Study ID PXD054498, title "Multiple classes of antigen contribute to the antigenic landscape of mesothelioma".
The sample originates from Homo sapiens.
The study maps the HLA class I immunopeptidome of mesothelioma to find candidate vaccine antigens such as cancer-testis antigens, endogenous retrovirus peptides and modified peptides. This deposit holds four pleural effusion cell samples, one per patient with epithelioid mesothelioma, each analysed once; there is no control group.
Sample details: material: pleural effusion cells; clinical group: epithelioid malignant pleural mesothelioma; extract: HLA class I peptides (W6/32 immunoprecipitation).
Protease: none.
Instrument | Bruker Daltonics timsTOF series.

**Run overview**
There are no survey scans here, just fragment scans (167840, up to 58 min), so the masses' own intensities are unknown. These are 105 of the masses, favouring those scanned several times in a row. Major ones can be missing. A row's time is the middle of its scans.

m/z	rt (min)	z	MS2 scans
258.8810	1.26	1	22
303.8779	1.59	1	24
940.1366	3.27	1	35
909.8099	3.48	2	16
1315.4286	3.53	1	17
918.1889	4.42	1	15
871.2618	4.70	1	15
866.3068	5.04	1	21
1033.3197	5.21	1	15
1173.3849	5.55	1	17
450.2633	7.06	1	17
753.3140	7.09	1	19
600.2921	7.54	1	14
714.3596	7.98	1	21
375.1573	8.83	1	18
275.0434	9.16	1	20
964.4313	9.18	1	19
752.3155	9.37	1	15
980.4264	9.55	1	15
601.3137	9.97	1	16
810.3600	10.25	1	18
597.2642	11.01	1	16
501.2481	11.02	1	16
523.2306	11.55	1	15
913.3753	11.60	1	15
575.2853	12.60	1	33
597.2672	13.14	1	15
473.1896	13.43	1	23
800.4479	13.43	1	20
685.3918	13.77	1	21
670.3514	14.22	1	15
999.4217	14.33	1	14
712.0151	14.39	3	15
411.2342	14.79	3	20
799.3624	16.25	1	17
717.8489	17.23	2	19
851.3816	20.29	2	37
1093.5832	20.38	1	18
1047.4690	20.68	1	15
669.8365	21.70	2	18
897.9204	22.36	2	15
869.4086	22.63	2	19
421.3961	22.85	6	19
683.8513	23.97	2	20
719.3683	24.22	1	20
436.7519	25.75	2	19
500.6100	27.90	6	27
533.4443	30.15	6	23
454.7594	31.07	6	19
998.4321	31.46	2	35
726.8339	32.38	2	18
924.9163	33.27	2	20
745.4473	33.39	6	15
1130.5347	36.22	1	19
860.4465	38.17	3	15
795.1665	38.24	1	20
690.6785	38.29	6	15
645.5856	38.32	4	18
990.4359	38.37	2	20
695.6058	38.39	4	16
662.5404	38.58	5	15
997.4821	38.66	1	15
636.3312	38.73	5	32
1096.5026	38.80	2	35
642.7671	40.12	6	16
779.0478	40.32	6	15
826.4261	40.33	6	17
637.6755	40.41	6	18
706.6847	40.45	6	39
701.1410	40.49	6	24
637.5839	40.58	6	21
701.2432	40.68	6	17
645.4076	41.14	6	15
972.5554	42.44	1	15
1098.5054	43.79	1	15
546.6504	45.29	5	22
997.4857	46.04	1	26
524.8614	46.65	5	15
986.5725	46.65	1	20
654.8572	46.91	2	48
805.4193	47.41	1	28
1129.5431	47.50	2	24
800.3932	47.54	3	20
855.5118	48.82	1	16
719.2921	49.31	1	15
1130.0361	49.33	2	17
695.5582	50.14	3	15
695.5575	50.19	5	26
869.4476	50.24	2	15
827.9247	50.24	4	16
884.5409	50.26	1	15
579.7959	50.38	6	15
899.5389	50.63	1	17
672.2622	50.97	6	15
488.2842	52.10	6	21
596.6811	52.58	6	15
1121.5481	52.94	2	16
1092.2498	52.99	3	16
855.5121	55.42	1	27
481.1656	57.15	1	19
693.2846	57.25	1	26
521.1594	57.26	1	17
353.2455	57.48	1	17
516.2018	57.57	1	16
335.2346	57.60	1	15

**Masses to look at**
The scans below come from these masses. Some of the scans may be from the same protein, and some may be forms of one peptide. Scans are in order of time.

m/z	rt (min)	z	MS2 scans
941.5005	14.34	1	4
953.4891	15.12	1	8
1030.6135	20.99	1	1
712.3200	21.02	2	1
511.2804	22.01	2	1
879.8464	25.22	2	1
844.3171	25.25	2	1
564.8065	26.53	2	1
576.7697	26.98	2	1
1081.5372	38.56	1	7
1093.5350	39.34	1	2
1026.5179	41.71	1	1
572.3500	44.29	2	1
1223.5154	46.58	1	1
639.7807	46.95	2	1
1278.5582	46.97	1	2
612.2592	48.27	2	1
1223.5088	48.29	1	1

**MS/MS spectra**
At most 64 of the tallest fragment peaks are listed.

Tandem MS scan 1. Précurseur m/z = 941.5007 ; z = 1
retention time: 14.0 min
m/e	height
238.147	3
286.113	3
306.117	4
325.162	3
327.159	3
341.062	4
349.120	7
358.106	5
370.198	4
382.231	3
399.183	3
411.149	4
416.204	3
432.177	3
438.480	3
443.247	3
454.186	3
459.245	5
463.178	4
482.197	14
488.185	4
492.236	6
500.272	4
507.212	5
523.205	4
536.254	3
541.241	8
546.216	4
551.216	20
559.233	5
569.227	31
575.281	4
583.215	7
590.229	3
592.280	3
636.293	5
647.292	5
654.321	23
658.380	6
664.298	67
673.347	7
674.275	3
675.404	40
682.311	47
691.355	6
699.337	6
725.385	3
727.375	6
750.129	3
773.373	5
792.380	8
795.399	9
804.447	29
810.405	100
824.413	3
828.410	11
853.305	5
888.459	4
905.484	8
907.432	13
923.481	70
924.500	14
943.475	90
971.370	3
Identified fragments: 482.197 -> b5, 541.241 -> a6, 551.216 -> b6-H2O, 569.227 -> b6, 654.321 -> a7, 658.380 -> y7-NH3, 664.298 -> b7-H2O, 675.404 -> y7, 682.311 -> b7, 804.447 -> y8, 810.405 -> b8, 923.481 -> precursor-H2O, 924.500 -> precursor-H2O iso1
First choice: HESGASIKI (confidence 0.99)
Protein: Heterogeneous nuclear ribonucleoprotein K (HNRNPK, P61978)

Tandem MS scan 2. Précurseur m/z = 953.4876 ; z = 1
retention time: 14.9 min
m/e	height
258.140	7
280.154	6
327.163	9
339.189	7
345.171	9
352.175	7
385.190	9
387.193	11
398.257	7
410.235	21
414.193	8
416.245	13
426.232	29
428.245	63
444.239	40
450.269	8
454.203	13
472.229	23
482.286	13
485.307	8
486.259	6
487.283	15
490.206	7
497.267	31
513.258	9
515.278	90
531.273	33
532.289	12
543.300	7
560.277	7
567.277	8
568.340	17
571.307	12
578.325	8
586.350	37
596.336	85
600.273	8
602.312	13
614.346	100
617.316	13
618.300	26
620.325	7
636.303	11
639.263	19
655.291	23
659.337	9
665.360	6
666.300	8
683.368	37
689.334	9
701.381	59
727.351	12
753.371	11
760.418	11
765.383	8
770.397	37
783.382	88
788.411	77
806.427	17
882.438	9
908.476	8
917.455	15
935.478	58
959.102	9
Identified fragments: 258.140 -> int KE, 327.163 -> int KES-H2O, 345.171 -> int KES, 410.235 -> b4-H2O, 428.245 -> b4, 444.239 -> int VKES, 487.283 -> a5, 497.267 -> b5-H2O, 515.278 -> b5, 586.350 -> a6, 596.336 -> b6-H2O, 614.346 -> b6, 655.291 -> y6, 683.368 -> b7-H2O, 701.381 -> b7, 760.418 -> a8, 765.383 -> y7-H2O, 770.397 -> b8-H2O, 783.382 -> y7, 788.411 -> b8, 882.438 -> y8, 935.478 -> precursor-H2O
First choice: AVKESVSSF (confidence 0.99)
Protein: BLOC-2 complex member HPS5 (HPS5, Q9UPZ3)

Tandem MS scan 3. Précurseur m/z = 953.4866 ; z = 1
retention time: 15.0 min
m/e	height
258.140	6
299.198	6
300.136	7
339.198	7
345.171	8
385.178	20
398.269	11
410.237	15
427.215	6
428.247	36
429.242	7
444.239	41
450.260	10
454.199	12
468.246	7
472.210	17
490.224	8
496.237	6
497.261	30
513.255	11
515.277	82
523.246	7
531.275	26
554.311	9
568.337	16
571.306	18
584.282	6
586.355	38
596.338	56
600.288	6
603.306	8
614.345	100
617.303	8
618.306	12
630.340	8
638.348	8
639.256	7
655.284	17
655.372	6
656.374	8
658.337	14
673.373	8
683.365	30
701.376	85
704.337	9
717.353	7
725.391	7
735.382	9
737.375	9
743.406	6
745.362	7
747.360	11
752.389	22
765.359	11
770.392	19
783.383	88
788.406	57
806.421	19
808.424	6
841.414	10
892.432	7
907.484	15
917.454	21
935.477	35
The same precursor as scan 2 and at about the same time. Shared peaks include scan 2's b4, b5, b6, b7, b8, y6 and y7.
Identified fragments: 258.140 -> int KE, 345.171 -> int KES, 410.237 -> b4-H2O, 428.247 -> b4, 444.239 -> int VKES, 497.261 -> b5-H2O, 515.277 -> b5, 586.355 -> a6, 596.338 -> b6-H2O, 614.345 -> b6, 655.284 -> y6, 673.373 -> a7, 683.365 -> b7-H2O, 701.376 -> b7, 770.392 -> b8-H2O, 783.383 -> y7, 788.406 -> b8, 935.477 -> precursor-H2O
First choice: AVKESVSSF (confidence 0.99)
Protein: BLOC-2 complex member HPS5 (HPS5, Q9UPZ3)

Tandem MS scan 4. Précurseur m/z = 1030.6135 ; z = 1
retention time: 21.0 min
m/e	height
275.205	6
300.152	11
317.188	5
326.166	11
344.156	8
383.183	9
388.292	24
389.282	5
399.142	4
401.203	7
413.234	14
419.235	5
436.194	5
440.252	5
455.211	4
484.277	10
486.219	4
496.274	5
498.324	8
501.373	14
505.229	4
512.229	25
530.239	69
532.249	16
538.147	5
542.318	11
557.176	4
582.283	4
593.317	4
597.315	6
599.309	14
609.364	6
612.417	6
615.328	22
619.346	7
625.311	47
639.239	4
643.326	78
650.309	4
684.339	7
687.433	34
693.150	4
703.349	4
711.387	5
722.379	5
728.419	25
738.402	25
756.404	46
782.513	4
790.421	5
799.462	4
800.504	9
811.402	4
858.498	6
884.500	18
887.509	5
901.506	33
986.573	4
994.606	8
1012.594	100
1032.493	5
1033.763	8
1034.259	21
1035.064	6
Identified fragments: 275.205 -> y2, 300.152 -> int IGE, 383.183 -> b4-H2O, 388.292 -> y3, 401.203 -> b4, 413.234 -> int IGEI, 501.373 -> y4, 512.229 -> b5-H2O, 530.239 -> b5, 615.328 -> a6, 625.311 -> b6-H2O, 643.326 -> b6, 687.433 -> y6, 728.419 -> a7, 738.402 -> b7-H2O, 756.404 -> b7, 782.513 -> y7-H2O, 800.504 -> y7, 884.500 -> b8, 1012.594 -> precursor-H2O
First choice: ETIGEILKK (confidence 0.99)
Protein: Heterogeneous nuclear ribonucleoprotein K (HNRNPK, P61978)

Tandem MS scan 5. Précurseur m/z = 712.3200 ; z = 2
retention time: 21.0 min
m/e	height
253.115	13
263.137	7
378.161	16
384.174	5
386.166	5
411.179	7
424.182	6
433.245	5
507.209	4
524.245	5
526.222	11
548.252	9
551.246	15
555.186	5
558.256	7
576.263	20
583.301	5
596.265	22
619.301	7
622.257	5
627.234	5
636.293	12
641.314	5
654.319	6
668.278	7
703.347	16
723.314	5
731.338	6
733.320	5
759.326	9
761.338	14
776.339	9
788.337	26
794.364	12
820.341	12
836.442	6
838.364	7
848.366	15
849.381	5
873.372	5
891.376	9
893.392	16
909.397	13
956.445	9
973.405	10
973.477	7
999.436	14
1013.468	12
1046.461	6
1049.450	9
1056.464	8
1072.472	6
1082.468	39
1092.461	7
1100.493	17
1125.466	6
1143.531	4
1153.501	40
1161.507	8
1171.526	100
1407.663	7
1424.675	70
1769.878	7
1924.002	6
Identified fragments: 253.115 -> y2, 263.137 -> b2, 378.161 -> b3, 411.179 -> int DPTP, 424.182 -> int PDPN, 558.256 -> b5-H2O, 576.263 -> b5, 596.265 -> int PDPNTA, 636.293 -> y6, 733.320 -> y7-H2O, 788.337 -> b7, 848.366 -> y8, 849.381 -> y8 iso1, 999.436 -> b9, 1046.461 -> y10, 1072.472 -> a10, 1082.468 -> b10-H2O, 1100.493 -> b10, 1143.531 -> a11, 1153.501 -> b11-H2O, 1161.507 -> y11, 1171.526 -> b11
First choice: YVDPTPDPNTAYA (confidence 0.99)
Protein: Synaptogyrin-2 (SYNGR2, O43760)

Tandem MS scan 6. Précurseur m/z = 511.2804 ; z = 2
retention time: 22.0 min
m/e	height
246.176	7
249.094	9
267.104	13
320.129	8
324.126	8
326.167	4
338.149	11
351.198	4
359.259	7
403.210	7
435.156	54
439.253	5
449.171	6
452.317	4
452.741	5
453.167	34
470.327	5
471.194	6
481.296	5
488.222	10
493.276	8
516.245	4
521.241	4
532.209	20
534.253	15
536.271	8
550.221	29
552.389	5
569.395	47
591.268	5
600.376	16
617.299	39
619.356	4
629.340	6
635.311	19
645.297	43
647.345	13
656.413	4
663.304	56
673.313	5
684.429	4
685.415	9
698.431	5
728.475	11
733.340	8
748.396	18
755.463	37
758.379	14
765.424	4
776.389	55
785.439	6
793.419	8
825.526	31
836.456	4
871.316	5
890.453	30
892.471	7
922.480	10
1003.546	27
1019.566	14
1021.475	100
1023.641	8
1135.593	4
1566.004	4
Identified fragments: 246.176 -> y2, 249.094 -> b2-H2O, 267.104 -> b2, 320.129 -> b3-H2O, 324.126 -> int HAD, 326.167 -> int DPL, 338.149 -> b3, 359.259 -> y3, 435.156 -> b4-H2O, 439.253 -> int DPLL, 452.317 -> int PLLK, 452.741 -> b8²⁺, 453.167 -> b4, 532.209 -> b5-H2O, 550.221 -> b5, 552.389 -> y5-NH3, 569.395 -> y5, 635.311 -> a6, 645.297 -> b6-H2O, 663.304 -> b6, 684.429 -> y6, 748.396 -> a7, 755.463 -> y7, 758.379 -> b7-H2O, 776.389 -> b7
First choice: EHADPLLKV (confidence 0.99)
Protein: Mitochondrial inner membrane m-AAA protease component AFG3L2 (AFG3L2, Q9Y4W6)

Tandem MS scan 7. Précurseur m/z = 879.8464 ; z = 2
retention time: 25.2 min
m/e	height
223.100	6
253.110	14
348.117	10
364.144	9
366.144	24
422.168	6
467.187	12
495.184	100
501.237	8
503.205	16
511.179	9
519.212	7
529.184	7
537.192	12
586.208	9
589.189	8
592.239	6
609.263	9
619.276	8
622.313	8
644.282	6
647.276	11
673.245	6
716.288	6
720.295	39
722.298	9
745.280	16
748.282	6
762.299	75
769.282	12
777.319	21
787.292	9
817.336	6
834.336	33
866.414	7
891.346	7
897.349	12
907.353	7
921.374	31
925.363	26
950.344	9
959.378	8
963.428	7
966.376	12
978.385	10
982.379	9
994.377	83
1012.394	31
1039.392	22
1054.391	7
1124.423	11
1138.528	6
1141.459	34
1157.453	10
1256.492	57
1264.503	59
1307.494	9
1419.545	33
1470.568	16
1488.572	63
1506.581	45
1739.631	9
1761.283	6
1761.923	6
Identified fragments: 253.110 -> y2, 364.144 -> int AYE, 366.144 -> b3, 467.187 -> a4, 495.184 -> b4, 503.205 -> y4, 529.184 -> int YDYS, 592.239 -> b5, 720.295 -> b6, 777.319 -> b7, 834.336 -> b8, 907.353 -> y8-H2O, 921.374 -> b9, 925.363 -> y8, 978.385 -> b10, 982.379 -> y9, 1039.392 -> y10, 1124.423 -> b11-NH3, 1141.459 -> b11, 1256.492 -> b12, 1264.503 -> y12, 1419.545 -> b13, 1488.572 -> b14-H2O, 1506.581 -> b14
First choice: MAYEPQGGSGYDYSYA (confidence 0.99)
Protein: Heterogeneous nuclear ribonucleoprotein K (HNRNPK, P61978)

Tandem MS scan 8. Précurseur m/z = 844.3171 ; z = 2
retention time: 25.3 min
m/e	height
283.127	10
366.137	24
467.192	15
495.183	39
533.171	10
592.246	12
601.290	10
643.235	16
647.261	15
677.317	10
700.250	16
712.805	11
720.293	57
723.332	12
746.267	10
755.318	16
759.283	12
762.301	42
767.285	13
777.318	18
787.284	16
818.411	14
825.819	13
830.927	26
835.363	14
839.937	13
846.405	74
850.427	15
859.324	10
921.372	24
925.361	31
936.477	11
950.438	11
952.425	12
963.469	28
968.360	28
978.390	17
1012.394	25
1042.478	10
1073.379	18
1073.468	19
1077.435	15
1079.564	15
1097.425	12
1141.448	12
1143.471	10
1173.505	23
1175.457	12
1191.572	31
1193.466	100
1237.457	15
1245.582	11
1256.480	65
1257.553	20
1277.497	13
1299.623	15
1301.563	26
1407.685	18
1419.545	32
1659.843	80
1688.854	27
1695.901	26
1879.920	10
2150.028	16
Relative to scan 7, this peptide measures about 71.06 Da lighter. Shared peaks include scan 7's b5, b6, b7, b9, b10, b11, b12 and b13. Shifted by that mass: that scan's y12 to 1193.466 (y11 here).
Identified fragments: 467.192 -> a4, 495.183 -> b4, 592.246 -> b5, 720.293 -> b6, 767.285 -> y6, 777.318 -> b7, 921.372 -> b9, 968.360 -> y9, 978.390 -> b10, 1141.448 -> b11, 1175.457 -> y11-H2O, 1193.466 -> y11, 1256.480 -> b12, 1419.545 -> b13
First choice: MAYEPQGGSGYDYSY (confidence 0.90)
Protein: Heterogeneous nuclear ribonucleoprotein K (HNRNPK, P61978)

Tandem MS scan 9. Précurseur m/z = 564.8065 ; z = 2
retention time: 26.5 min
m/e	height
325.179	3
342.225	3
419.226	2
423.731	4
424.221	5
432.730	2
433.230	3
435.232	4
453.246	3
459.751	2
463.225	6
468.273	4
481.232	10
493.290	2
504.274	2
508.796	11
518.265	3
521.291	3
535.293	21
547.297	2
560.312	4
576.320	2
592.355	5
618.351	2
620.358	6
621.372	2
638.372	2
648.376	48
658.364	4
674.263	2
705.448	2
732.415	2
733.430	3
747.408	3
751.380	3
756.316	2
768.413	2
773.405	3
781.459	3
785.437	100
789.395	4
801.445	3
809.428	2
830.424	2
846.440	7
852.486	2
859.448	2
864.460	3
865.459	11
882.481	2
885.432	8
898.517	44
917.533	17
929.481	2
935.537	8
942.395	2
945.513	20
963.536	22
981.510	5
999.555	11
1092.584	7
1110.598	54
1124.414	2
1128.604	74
Identified fragments: 423.731 -> b8-H2O²⁺, 424.221 -> b8-NH3²⁺, 432.730 -> b8²⁺, 453.246 -> a4, 463.225 -> b4-H2O, 481.232 -> b4, 518.265 -> y5-NH3, 535.293 -> y5, 576.320 -> b5-H2O, 648.376 -> y6, 732.415 -> b6-H2O, 768.413 -> y7-NH3, 785.437 -> y7, 846.440 -> b8-H2O, 864.460 -> b8, 898.517 -> y8, 935.537 -> a9, 945.513 -> b9-H2O, 963.536 -> b9, 999.555 -> y9, 1128.604 -> precursor
First choice: ETIHIRGGVF (confidence 0.99)
Protein: Nucleoporin p54 (NUP54, Q7Z3B4)

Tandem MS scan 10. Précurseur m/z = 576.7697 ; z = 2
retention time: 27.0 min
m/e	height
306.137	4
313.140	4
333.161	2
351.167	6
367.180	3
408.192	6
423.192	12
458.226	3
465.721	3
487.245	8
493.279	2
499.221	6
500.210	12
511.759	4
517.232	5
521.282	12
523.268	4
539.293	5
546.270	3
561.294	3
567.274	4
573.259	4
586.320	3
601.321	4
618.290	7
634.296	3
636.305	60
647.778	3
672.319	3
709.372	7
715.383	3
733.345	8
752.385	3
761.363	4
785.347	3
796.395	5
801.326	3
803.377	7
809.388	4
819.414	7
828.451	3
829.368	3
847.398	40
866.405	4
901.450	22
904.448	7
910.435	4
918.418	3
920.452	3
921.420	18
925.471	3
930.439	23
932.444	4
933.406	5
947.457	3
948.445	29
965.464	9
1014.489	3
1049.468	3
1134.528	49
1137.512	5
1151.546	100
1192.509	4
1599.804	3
Identified fragments: 306.137 -> y2, 333.161 -> b3-H2O, 351.167 -> b3, 367.180 -> b7²⁺, 408.192 -> b4, 423.192 -> int HGLD, 465.721 -> b9-H2O²⁺, 493.279 -> a5, 499.221 -> y4-H2O, 500.210 -> y4-NH3, 517.232 -> y4, 521.282 -> b5, 618.290 -> b6-H2O, 636.305 -> b6, 733.345 -> b7, 785.347 -> y7-NH3, 829.368 -> b8-H2O, 847.398 -> b8, 920.452 -> a9, 921.420 -> y8-H2O, 930.439 -> b9-H2O, 948.445 -> b9
First choice: NVHGLDPNTW (confidence 0.99)
Protein: Phosphatidylinositol transfer protein beta isoform (PITPNB, P48739)

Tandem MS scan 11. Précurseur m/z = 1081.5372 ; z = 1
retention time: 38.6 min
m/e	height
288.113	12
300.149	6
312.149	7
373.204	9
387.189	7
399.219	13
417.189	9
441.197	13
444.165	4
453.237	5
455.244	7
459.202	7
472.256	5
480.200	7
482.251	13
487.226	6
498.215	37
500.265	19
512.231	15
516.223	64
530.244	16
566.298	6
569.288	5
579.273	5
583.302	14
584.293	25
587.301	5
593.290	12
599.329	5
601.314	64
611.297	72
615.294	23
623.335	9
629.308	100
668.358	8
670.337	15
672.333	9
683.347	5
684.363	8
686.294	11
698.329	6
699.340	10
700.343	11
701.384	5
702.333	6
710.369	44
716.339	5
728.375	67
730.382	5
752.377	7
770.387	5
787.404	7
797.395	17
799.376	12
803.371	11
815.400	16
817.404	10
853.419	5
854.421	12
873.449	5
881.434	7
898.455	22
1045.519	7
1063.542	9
Identified fragments: 288.113 -> int TEG, 300.149 -> int EGI, 387.189 -> int VTEG, 399.219 -> int EGIV, 453.237 -> y4, 459.202 -> b4, 498.215 -> b5-H2O, 516.223 -> b5, 601.314 -> a6, 611.297 -> b6-H2O, 623.335 -> y6, 629.308 -> b6, 710.369 -> b7-H2O, 728.375 -> b7, 752.377 -> y7, 787.404 -> a8, 797.395 -> b8-H2O, 815.400 -> b8, 853.419 -> y8, 898.455 -> b9-H2O
First choice: EVTEGIVSTF (confidence 0.99)
Protein: Neuron navigator 1 (NAV1, Q8NEY1)

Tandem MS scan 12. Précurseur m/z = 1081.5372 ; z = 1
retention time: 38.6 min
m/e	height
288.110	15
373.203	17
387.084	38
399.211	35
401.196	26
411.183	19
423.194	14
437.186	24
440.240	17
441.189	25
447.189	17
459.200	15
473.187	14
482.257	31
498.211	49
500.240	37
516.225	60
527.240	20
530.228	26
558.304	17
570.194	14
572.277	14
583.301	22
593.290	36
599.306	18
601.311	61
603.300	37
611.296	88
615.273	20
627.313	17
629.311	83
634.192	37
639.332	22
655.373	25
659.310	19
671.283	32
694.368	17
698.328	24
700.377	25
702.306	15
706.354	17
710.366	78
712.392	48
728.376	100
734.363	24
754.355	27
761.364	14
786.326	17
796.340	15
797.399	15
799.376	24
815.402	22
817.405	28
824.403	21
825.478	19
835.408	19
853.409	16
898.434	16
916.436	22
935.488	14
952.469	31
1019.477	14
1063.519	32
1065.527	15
Same precursor as scan 11 and at about the same time. The peaks in common include scan 11's b4, b5, b6, b7, b8 and y8.
Identified fragments: 288.110 -> int TEG, 399.211 -> int EGIV, 401.196 -> int TEGI, 459.200 -> b4, 498.211 -> b5-H2O, 516.225 -> b5, 601.311 -> a6, 611.296 -> b6-H2O, 629.311 -> b6, 700.377 -> a7, 710.366 -> b7-H2O, 728.376 -> b7, 734.363 -> y7-H2O, 797.399 -> b8-H2O, 815.402 -> b8, 835.408 -> y8-H2O, 853.409 -> y8, 898.434 -> b9-H2O, 916.436 -> b9, 952.469 -> y9, 1063.519 -> precursor-H2O
First choice: EVTEGIVSTF (confidence 0.99)
Protein: Neuron navigator 1 (NAV1, Q8NEY1)

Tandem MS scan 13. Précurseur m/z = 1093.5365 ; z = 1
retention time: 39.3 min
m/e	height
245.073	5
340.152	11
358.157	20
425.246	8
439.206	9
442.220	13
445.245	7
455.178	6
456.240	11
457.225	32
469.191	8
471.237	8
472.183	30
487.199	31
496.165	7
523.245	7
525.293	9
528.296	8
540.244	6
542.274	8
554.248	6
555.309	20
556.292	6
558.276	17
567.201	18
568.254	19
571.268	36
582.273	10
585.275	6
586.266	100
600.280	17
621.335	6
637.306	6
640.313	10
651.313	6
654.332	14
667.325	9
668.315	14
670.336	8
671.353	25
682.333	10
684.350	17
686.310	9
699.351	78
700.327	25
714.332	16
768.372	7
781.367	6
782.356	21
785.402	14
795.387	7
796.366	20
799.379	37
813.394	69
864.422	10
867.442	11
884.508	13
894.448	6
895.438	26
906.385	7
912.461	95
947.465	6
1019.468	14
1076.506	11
Identified fragments: 245.073 -> int DE, 340.152 -> int LDE-H2O, 358.157 -> int LDE, 456.240 -> int ELNV, 457.225 -> b4, 471.237 -> int LDEL, 558.276 -> a5, 568.254 -> b5-H2O, 586.266 -> b5, 671.353 -> a6, 699.351 -> b6, 785.402 -> a7, 795.387 -> b7-H2O, 796.366 -> b7-NH3, 813.394 -> b7, 894.448 -> b8-H2O, 895.438 -> b8-NH3, 912.461 -> b8, 1076.506 -> precursor-NH3
First choice: LDLDELNVY (confidence 0.95)
Protein: Nucleotidyltransferase MB21D2 (MB21D2, Q8IYB1)

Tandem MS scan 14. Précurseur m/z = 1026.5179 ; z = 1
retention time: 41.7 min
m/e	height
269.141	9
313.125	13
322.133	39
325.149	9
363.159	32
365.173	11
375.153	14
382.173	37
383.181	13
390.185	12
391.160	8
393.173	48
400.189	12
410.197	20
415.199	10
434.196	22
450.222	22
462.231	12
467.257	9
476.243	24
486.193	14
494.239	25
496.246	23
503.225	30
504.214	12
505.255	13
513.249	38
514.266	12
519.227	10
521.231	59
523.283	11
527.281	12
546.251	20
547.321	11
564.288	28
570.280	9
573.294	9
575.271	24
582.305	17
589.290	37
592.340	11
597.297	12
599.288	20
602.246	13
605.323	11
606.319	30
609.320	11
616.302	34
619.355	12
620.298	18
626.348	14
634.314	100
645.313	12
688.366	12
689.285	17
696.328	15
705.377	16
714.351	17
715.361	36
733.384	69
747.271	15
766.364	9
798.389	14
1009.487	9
Identified fragments: 322.133 -> b3, 363.159 -> int YAQ, 365.173 -> a4, 393.173 -> b4, 434.196 -> int AYAQ, 476.243 -> int YAQI, 503.225 -> b5-H2O, 521.231 -> b5, 606.319 -> a6, 616.302 -> b6-H2O, 634.314 -> b6, 688.366 -> y6-NH3, 705.377 -> y6, 715.361 -> b7-H2O, 733.384 -> b7, 1009.487 -> precursor-NH3
First choice: SAYAQIVQF (confidence 0.99)
Protein: Mitochondrial inner membrane m-AAA protease component AFG3L2 (AFG3L2, Q9Y4W6)

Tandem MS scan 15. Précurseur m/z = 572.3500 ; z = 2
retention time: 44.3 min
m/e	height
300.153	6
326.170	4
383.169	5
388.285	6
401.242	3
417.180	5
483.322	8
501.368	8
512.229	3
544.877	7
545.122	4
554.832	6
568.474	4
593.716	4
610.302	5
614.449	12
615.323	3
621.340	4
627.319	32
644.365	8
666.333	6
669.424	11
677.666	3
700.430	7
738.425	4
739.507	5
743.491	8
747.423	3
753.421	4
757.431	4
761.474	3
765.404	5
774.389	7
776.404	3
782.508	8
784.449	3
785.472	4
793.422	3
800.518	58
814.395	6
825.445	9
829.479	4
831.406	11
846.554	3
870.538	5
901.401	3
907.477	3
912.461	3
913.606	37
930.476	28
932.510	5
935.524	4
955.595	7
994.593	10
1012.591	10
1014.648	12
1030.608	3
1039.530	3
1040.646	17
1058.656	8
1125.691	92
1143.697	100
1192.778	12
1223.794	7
Against scan 4, the neutral mass is about 113.08 Da heavier. Moved by the same mass: that scan's y2 to 388.285 (y3 here), y3 to 501.368 (y4 here), y4 to 614.449 (y5 here), y6 to 800.518 (y7 here).
Identified fragments: 300.153 -> int IGE, 326.170 -> b3-H2O, 388.285 -> y3, 501.368 -> y4, 512.229 -> b5-H2O, 614.449 -> y5, 743.491 -> y6, 782.508 -> y7-H2O, 800.518 -> y7, 913.606 -> y8, 994.593 -> b9-H2O, 1012.591 -> b9, 1014.648 -> y9, 1143.697 -> precursor
First choice: ETIGEILKKI (confidence 0.99)
Protein: Heterogeneous nuclear ribonucleoprotein K (HNRNPK, P61978)
Probably mixed in: NVVGFPLNHF (2+), giving 417.180 -> y3, 627.319 -> y5, 774.389 -> y6, 831.406 -> y7, 930.476 -> y8

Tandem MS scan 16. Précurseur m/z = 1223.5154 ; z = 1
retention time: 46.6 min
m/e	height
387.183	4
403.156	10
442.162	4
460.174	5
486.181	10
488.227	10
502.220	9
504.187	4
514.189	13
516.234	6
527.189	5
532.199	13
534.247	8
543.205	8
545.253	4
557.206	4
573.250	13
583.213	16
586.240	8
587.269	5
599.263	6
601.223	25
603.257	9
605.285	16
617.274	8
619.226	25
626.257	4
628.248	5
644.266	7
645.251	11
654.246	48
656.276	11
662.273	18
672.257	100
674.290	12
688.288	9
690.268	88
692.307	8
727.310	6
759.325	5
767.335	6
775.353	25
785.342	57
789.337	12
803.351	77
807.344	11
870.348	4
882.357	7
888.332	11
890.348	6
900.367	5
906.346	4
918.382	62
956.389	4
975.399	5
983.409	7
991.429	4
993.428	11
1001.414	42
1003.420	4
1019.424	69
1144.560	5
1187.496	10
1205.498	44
Identified fragments: 387.183 -> int DSAI, 403.156 -> y3-H2O, 460.174 -> int WDSA, 516.234 -> y4-H2O, 532.199 -> b4, 534.247 -> y4, 587.269 -> y5-H2O, 601.223 -> b5-H2O, 605.285 -> y5, 619.226 -> b5, 662.273 -> a6, 672.257 -> b6-H2O, 690.268 -> b6, 692.307 -> y6, 775.353 -> a7, 785.342 -> b7-H2O, 789.337 -> y7-H2O, 803.351 -> b7, 807.344 -> y7, 900.367 -> b8-H2O, 918.382 -> b8, 975.399 -> y8-H2O, 991.429 -> a9, 993.428 -> y8, 1001.414 -> b9-H2O, 1019.424 -> b9, 1205.498 -> precursor-H2O
First choice: ETWDSAIDTW (confidence 0.99)
Protein: Heterogeneous nuclear ribonucleoprotein K (HNRNPK, P61978)

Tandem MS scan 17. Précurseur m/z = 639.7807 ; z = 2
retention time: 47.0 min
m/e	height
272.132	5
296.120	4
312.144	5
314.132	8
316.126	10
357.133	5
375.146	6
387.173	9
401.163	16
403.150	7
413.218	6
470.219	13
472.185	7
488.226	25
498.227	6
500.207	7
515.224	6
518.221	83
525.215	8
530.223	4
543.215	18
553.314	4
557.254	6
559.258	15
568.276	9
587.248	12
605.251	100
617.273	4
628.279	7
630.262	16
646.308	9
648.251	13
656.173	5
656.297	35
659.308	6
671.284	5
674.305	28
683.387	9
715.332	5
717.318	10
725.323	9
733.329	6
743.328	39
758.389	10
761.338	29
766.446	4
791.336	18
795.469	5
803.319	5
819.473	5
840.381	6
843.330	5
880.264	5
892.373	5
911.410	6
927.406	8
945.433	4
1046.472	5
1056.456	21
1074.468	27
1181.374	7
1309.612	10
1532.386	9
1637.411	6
Identified fragments: 296.120 -> int PSE-H2O, 314.132 -> int PSE, 316.126 -> y2-H2O, 387.173 -> b4, 401.163 -> int SPSE, 403.150 -> y3-H2O, 470.219 -> b5-H2O, 488.226 -> b5, 500.207 -> y4-H2O, 518.221 -> y4, 587.248 -> y5-H2O, 605.251 -> y5, 646.308 -> a6, 656.297 -> b6-H2O, 674.305 -> b6, 743.328 -> b7-H2O, 761.338 -> b7, 791.336 -> y6, 840.381 -> b8-H2O, 892.373 -> y7, 927.406 -> b9-H2O, 945.433 -> b9, 1046.472 -> a10, 1056.456 -> b10-H2O, 1074.468 -> b10
First choice: SAIDTWSPSEW (confidence 0.99)
Protein: Heterogeneous nuclear ribonucleoprotein K (HNRNPK, P61978)

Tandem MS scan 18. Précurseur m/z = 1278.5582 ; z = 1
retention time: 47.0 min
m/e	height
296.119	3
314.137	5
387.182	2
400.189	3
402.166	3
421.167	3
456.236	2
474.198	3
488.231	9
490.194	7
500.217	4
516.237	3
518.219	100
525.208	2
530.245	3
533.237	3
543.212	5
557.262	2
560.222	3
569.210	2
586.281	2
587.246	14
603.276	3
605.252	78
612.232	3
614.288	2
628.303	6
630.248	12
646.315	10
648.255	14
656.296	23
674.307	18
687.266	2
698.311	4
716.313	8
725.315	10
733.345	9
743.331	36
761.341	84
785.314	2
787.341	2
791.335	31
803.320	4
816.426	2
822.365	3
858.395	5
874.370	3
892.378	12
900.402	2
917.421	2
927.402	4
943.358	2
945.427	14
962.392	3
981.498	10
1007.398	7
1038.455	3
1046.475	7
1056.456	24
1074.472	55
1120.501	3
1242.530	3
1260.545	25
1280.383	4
Same neutral mass as scan 17, at another charge and at about the same time. Recurring here: that scan's b6, b7, b9, b10, y4, y5, y6 and y7.
Identified fragments: 296.119 -> int PSE-H2O, 314.137 -> int PSE, 387.182 -> b4, 421.167 -> y3, 488.231 -> b5, 490.194 -> int DTWS, 500.217 -> y4-H2O, 516.237 -> int IDTW, 518.219 -> y4, 587.246 -> y5-H2O, 605.252 -> y5, 646.315 -> a6, 656.296 -> b6-H2O, 674.307 -> b6, 733.345 -> a7, 743.331 -> b7-H2O, 761.341 -> b7, 791.335 -> y6, 858.395 -> b8, 874.370 -> y7-H2O, 892.378 -> y7, 917.421 -> a9, 927.402 -> b9-H2O, 945.427 -> b9, 1007.398 -> y8, 1046.475 -> a10, 1056.456 -> b10-H2O, 1074.472 -> b10, 1120.501 -> y9, 1260.545 -> precursor-H2O
First choice: SAIDTWSPSEW (confidence 0.99)
Protein: Heterogeneous nuclear ribonucleoprotein K (HNRNPK, P61978)

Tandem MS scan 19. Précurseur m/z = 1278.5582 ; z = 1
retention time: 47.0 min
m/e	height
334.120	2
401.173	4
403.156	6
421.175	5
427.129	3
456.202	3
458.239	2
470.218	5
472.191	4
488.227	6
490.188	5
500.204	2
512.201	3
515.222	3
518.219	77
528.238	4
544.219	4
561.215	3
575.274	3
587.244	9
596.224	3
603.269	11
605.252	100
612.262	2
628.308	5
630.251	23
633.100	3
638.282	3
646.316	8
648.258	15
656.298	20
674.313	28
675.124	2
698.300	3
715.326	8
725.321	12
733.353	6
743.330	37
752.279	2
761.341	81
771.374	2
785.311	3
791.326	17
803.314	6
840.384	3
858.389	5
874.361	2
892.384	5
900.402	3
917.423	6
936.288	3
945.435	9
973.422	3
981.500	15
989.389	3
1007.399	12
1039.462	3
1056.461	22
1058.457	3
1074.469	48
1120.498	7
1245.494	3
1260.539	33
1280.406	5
Same precursor as scan 18 and at about the same time. The peaks in common include scan 18's b10, y3, y4, y5, y6, y7, y8 and y9.
Identified fragments: 403.156 -> y3-H2O, 421.175 -> y3, 470.218 -> b5-H2O, 488.227 -> b5, 490.188 -> int DTWS, 500.204 -> y4-H2O, 518.219 -> y4, 587.244 -> y5-H2O, 605.252 -> y5, 646.316 -> a6, 656.298 -> b6-H2O, 674.313 -> b6, 733.353 -> a7, 743.330 -> b7-H2O, 761.341 -> b7, 791.326 -> y6, 840.384 -> b8-H2O, 858.389 -> b8, 874.361 -> y7-H2O, 892.384 -> y7, 917.423 -> a9, 945.435 -> b9, 989.389 -> y8-H2O, 1007.399 -> y8, 1056.461 -> b10-H2O, 1074.469 -> b10, 1120.498 -> y9, 1260.539 -> precursor-H2O
First choice: SAIDTWSPSEW (confidence 0.99)
Protein: Heterogeneous nuclear ribonucleoprotein K (HNRNPK, P61978)

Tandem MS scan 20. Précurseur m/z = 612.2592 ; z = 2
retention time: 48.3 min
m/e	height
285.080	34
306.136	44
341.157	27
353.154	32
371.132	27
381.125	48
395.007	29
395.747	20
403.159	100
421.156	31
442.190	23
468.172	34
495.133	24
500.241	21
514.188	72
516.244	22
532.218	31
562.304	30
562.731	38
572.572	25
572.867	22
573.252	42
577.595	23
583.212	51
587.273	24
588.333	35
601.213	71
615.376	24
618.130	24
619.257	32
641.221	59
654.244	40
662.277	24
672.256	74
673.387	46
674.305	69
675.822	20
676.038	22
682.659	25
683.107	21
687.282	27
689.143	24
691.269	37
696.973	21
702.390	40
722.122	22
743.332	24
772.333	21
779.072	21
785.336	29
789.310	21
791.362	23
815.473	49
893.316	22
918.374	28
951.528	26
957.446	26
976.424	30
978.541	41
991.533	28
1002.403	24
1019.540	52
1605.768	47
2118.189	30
Identified fragments: 306.136 -> y2, 403.159 -> y3-H2O, 421.156 -> y3, 514.188 -> b4-H2O, 516.244 -> y4-H2O, 532.218 -> b4, 587.273 -> y5-H2O, 601.213 -> b5-H2O, 619.257 -> b5, 672.256 -> b6-H2O, 674.305 -> y6-H2O, 785.336 -> b7-H2O, 789.310 -> y7-H2O, 918.374 -> b8
First choice: ETWDSAIDTW (confidence 0.90)
Protein: Heterogeneous nuclear ribonucleoprotein K (HNRNPK, P61978)

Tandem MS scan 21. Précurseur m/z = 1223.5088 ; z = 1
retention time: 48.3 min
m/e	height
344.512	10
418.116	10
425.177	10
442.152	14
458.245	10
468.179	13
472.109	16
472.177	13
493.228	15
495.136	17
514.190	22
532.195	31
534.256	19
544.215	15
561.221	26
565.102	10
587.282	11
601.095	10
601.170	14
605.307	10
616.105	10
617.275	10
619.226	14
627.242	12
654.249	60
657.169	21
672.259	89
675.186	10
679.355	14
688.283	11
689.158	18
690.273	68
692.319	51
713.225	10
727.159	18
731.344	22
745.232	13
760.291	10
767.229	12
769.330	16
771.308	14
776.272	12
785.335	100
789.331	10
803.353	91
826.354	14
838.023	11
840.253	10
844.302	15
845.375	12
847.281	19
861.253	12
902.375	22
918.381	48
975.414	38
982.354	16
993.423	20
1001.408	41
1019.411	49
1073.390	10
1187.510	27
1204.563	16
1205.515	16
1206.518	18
The same precursor as scan 16, but 2 min later. The peaks in common include scan 16's b5, b6, b7, b8, b9, y4, y6 and y8.
Identified fragments: 532.195 -> b4, 534.256 -> y4, 587.282 -> y5-H2O, 605.307 -> y5, 619.226 -> b5, 672.259 -> b6-H2O, 690.273 -> b6, 692.319 -> y6, 785.335 -> b7-H2O, 789.331 -> y7-H2O, 803.353 -> b7, 918.381 -> b8, 975.414 -> y8-H2O, 993.423 -> y8, 1001.408 -> b9-H2O, 1019.411 -> b9, 1205.515 -> precursor-H2O, 1206.518 -> precursor-NH3
First choice: ETWDSAIDTW (confidence 0.99)
Protein: Heterogeneous nuclear ribonucleoprotein K (HNRNPK, P61978)

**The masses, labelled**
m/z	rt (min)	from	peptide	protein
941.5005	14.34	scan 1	HESGASIKI	HNRNPK
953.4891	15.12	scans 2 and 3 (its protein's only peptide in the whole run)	AVKESVSSF	HPS5 (rests on one peptide)
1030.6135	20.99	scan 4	ETIGEILKK	HNRNPK
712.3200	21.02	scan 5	YVDPTPDPNTAYA	SYNGR2
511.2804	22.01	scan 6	EHADPLLKV	AFG3L2
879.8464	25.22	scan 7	MAYEPQGGSGYDYSYA	HNRNPK
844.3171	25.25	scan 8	MAYEPQGGSGYDYSY	HNRNPK
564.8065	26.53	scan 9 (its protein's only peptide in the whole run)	ETIHIRGGVF	NUP54 (rests on one peptide)
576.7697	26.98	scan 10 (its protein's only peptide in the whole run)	NVHGLDPNTW	PITPNB (rests on one peptide)
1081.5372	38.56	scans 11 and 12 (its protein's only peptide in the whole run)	EVTEGIVSTF	NAV1 (rests on one peptide)
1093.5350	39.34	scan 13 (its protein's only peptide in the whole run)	LDLDELNVY	MB21D2 (rests on one peptide)
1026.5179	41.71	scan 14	SAYAQIVQF	AFG3L2
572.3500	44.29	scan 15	ETIGEILKKI	HNRNPK
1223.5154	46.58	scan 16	ETWDSAIDTW	HNRNPK
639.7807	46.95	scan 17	SAIDTWSPSEW	HNRNPK
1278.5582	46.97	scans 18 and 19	SAIDTWSPSEW	HNRNPK
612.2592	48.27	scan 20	ETWDSAIDTW	HNRNPK
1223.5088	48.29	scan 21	ETWDSAIDTW	HNRNPK

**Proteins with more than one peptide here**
- Scans 1, 4, 7, 8, 15, 16, 17, 18, 19, 20 and 21: 7 peptides of Heterogeneous nuclear ribonucleoprotein K (HNRNPK, P61978). These scans cover residues 95-104, 343-357, 359-374 and 415-423 of its 463 residues.
- Scans 6 and 14: 2 peptides of Mitochondrial inner membrane m-AAA protease component AFG3L2 (AFG3L2, Q9Y4W6). These scans cover residues 586-594 and 656-664 of its 797 residues.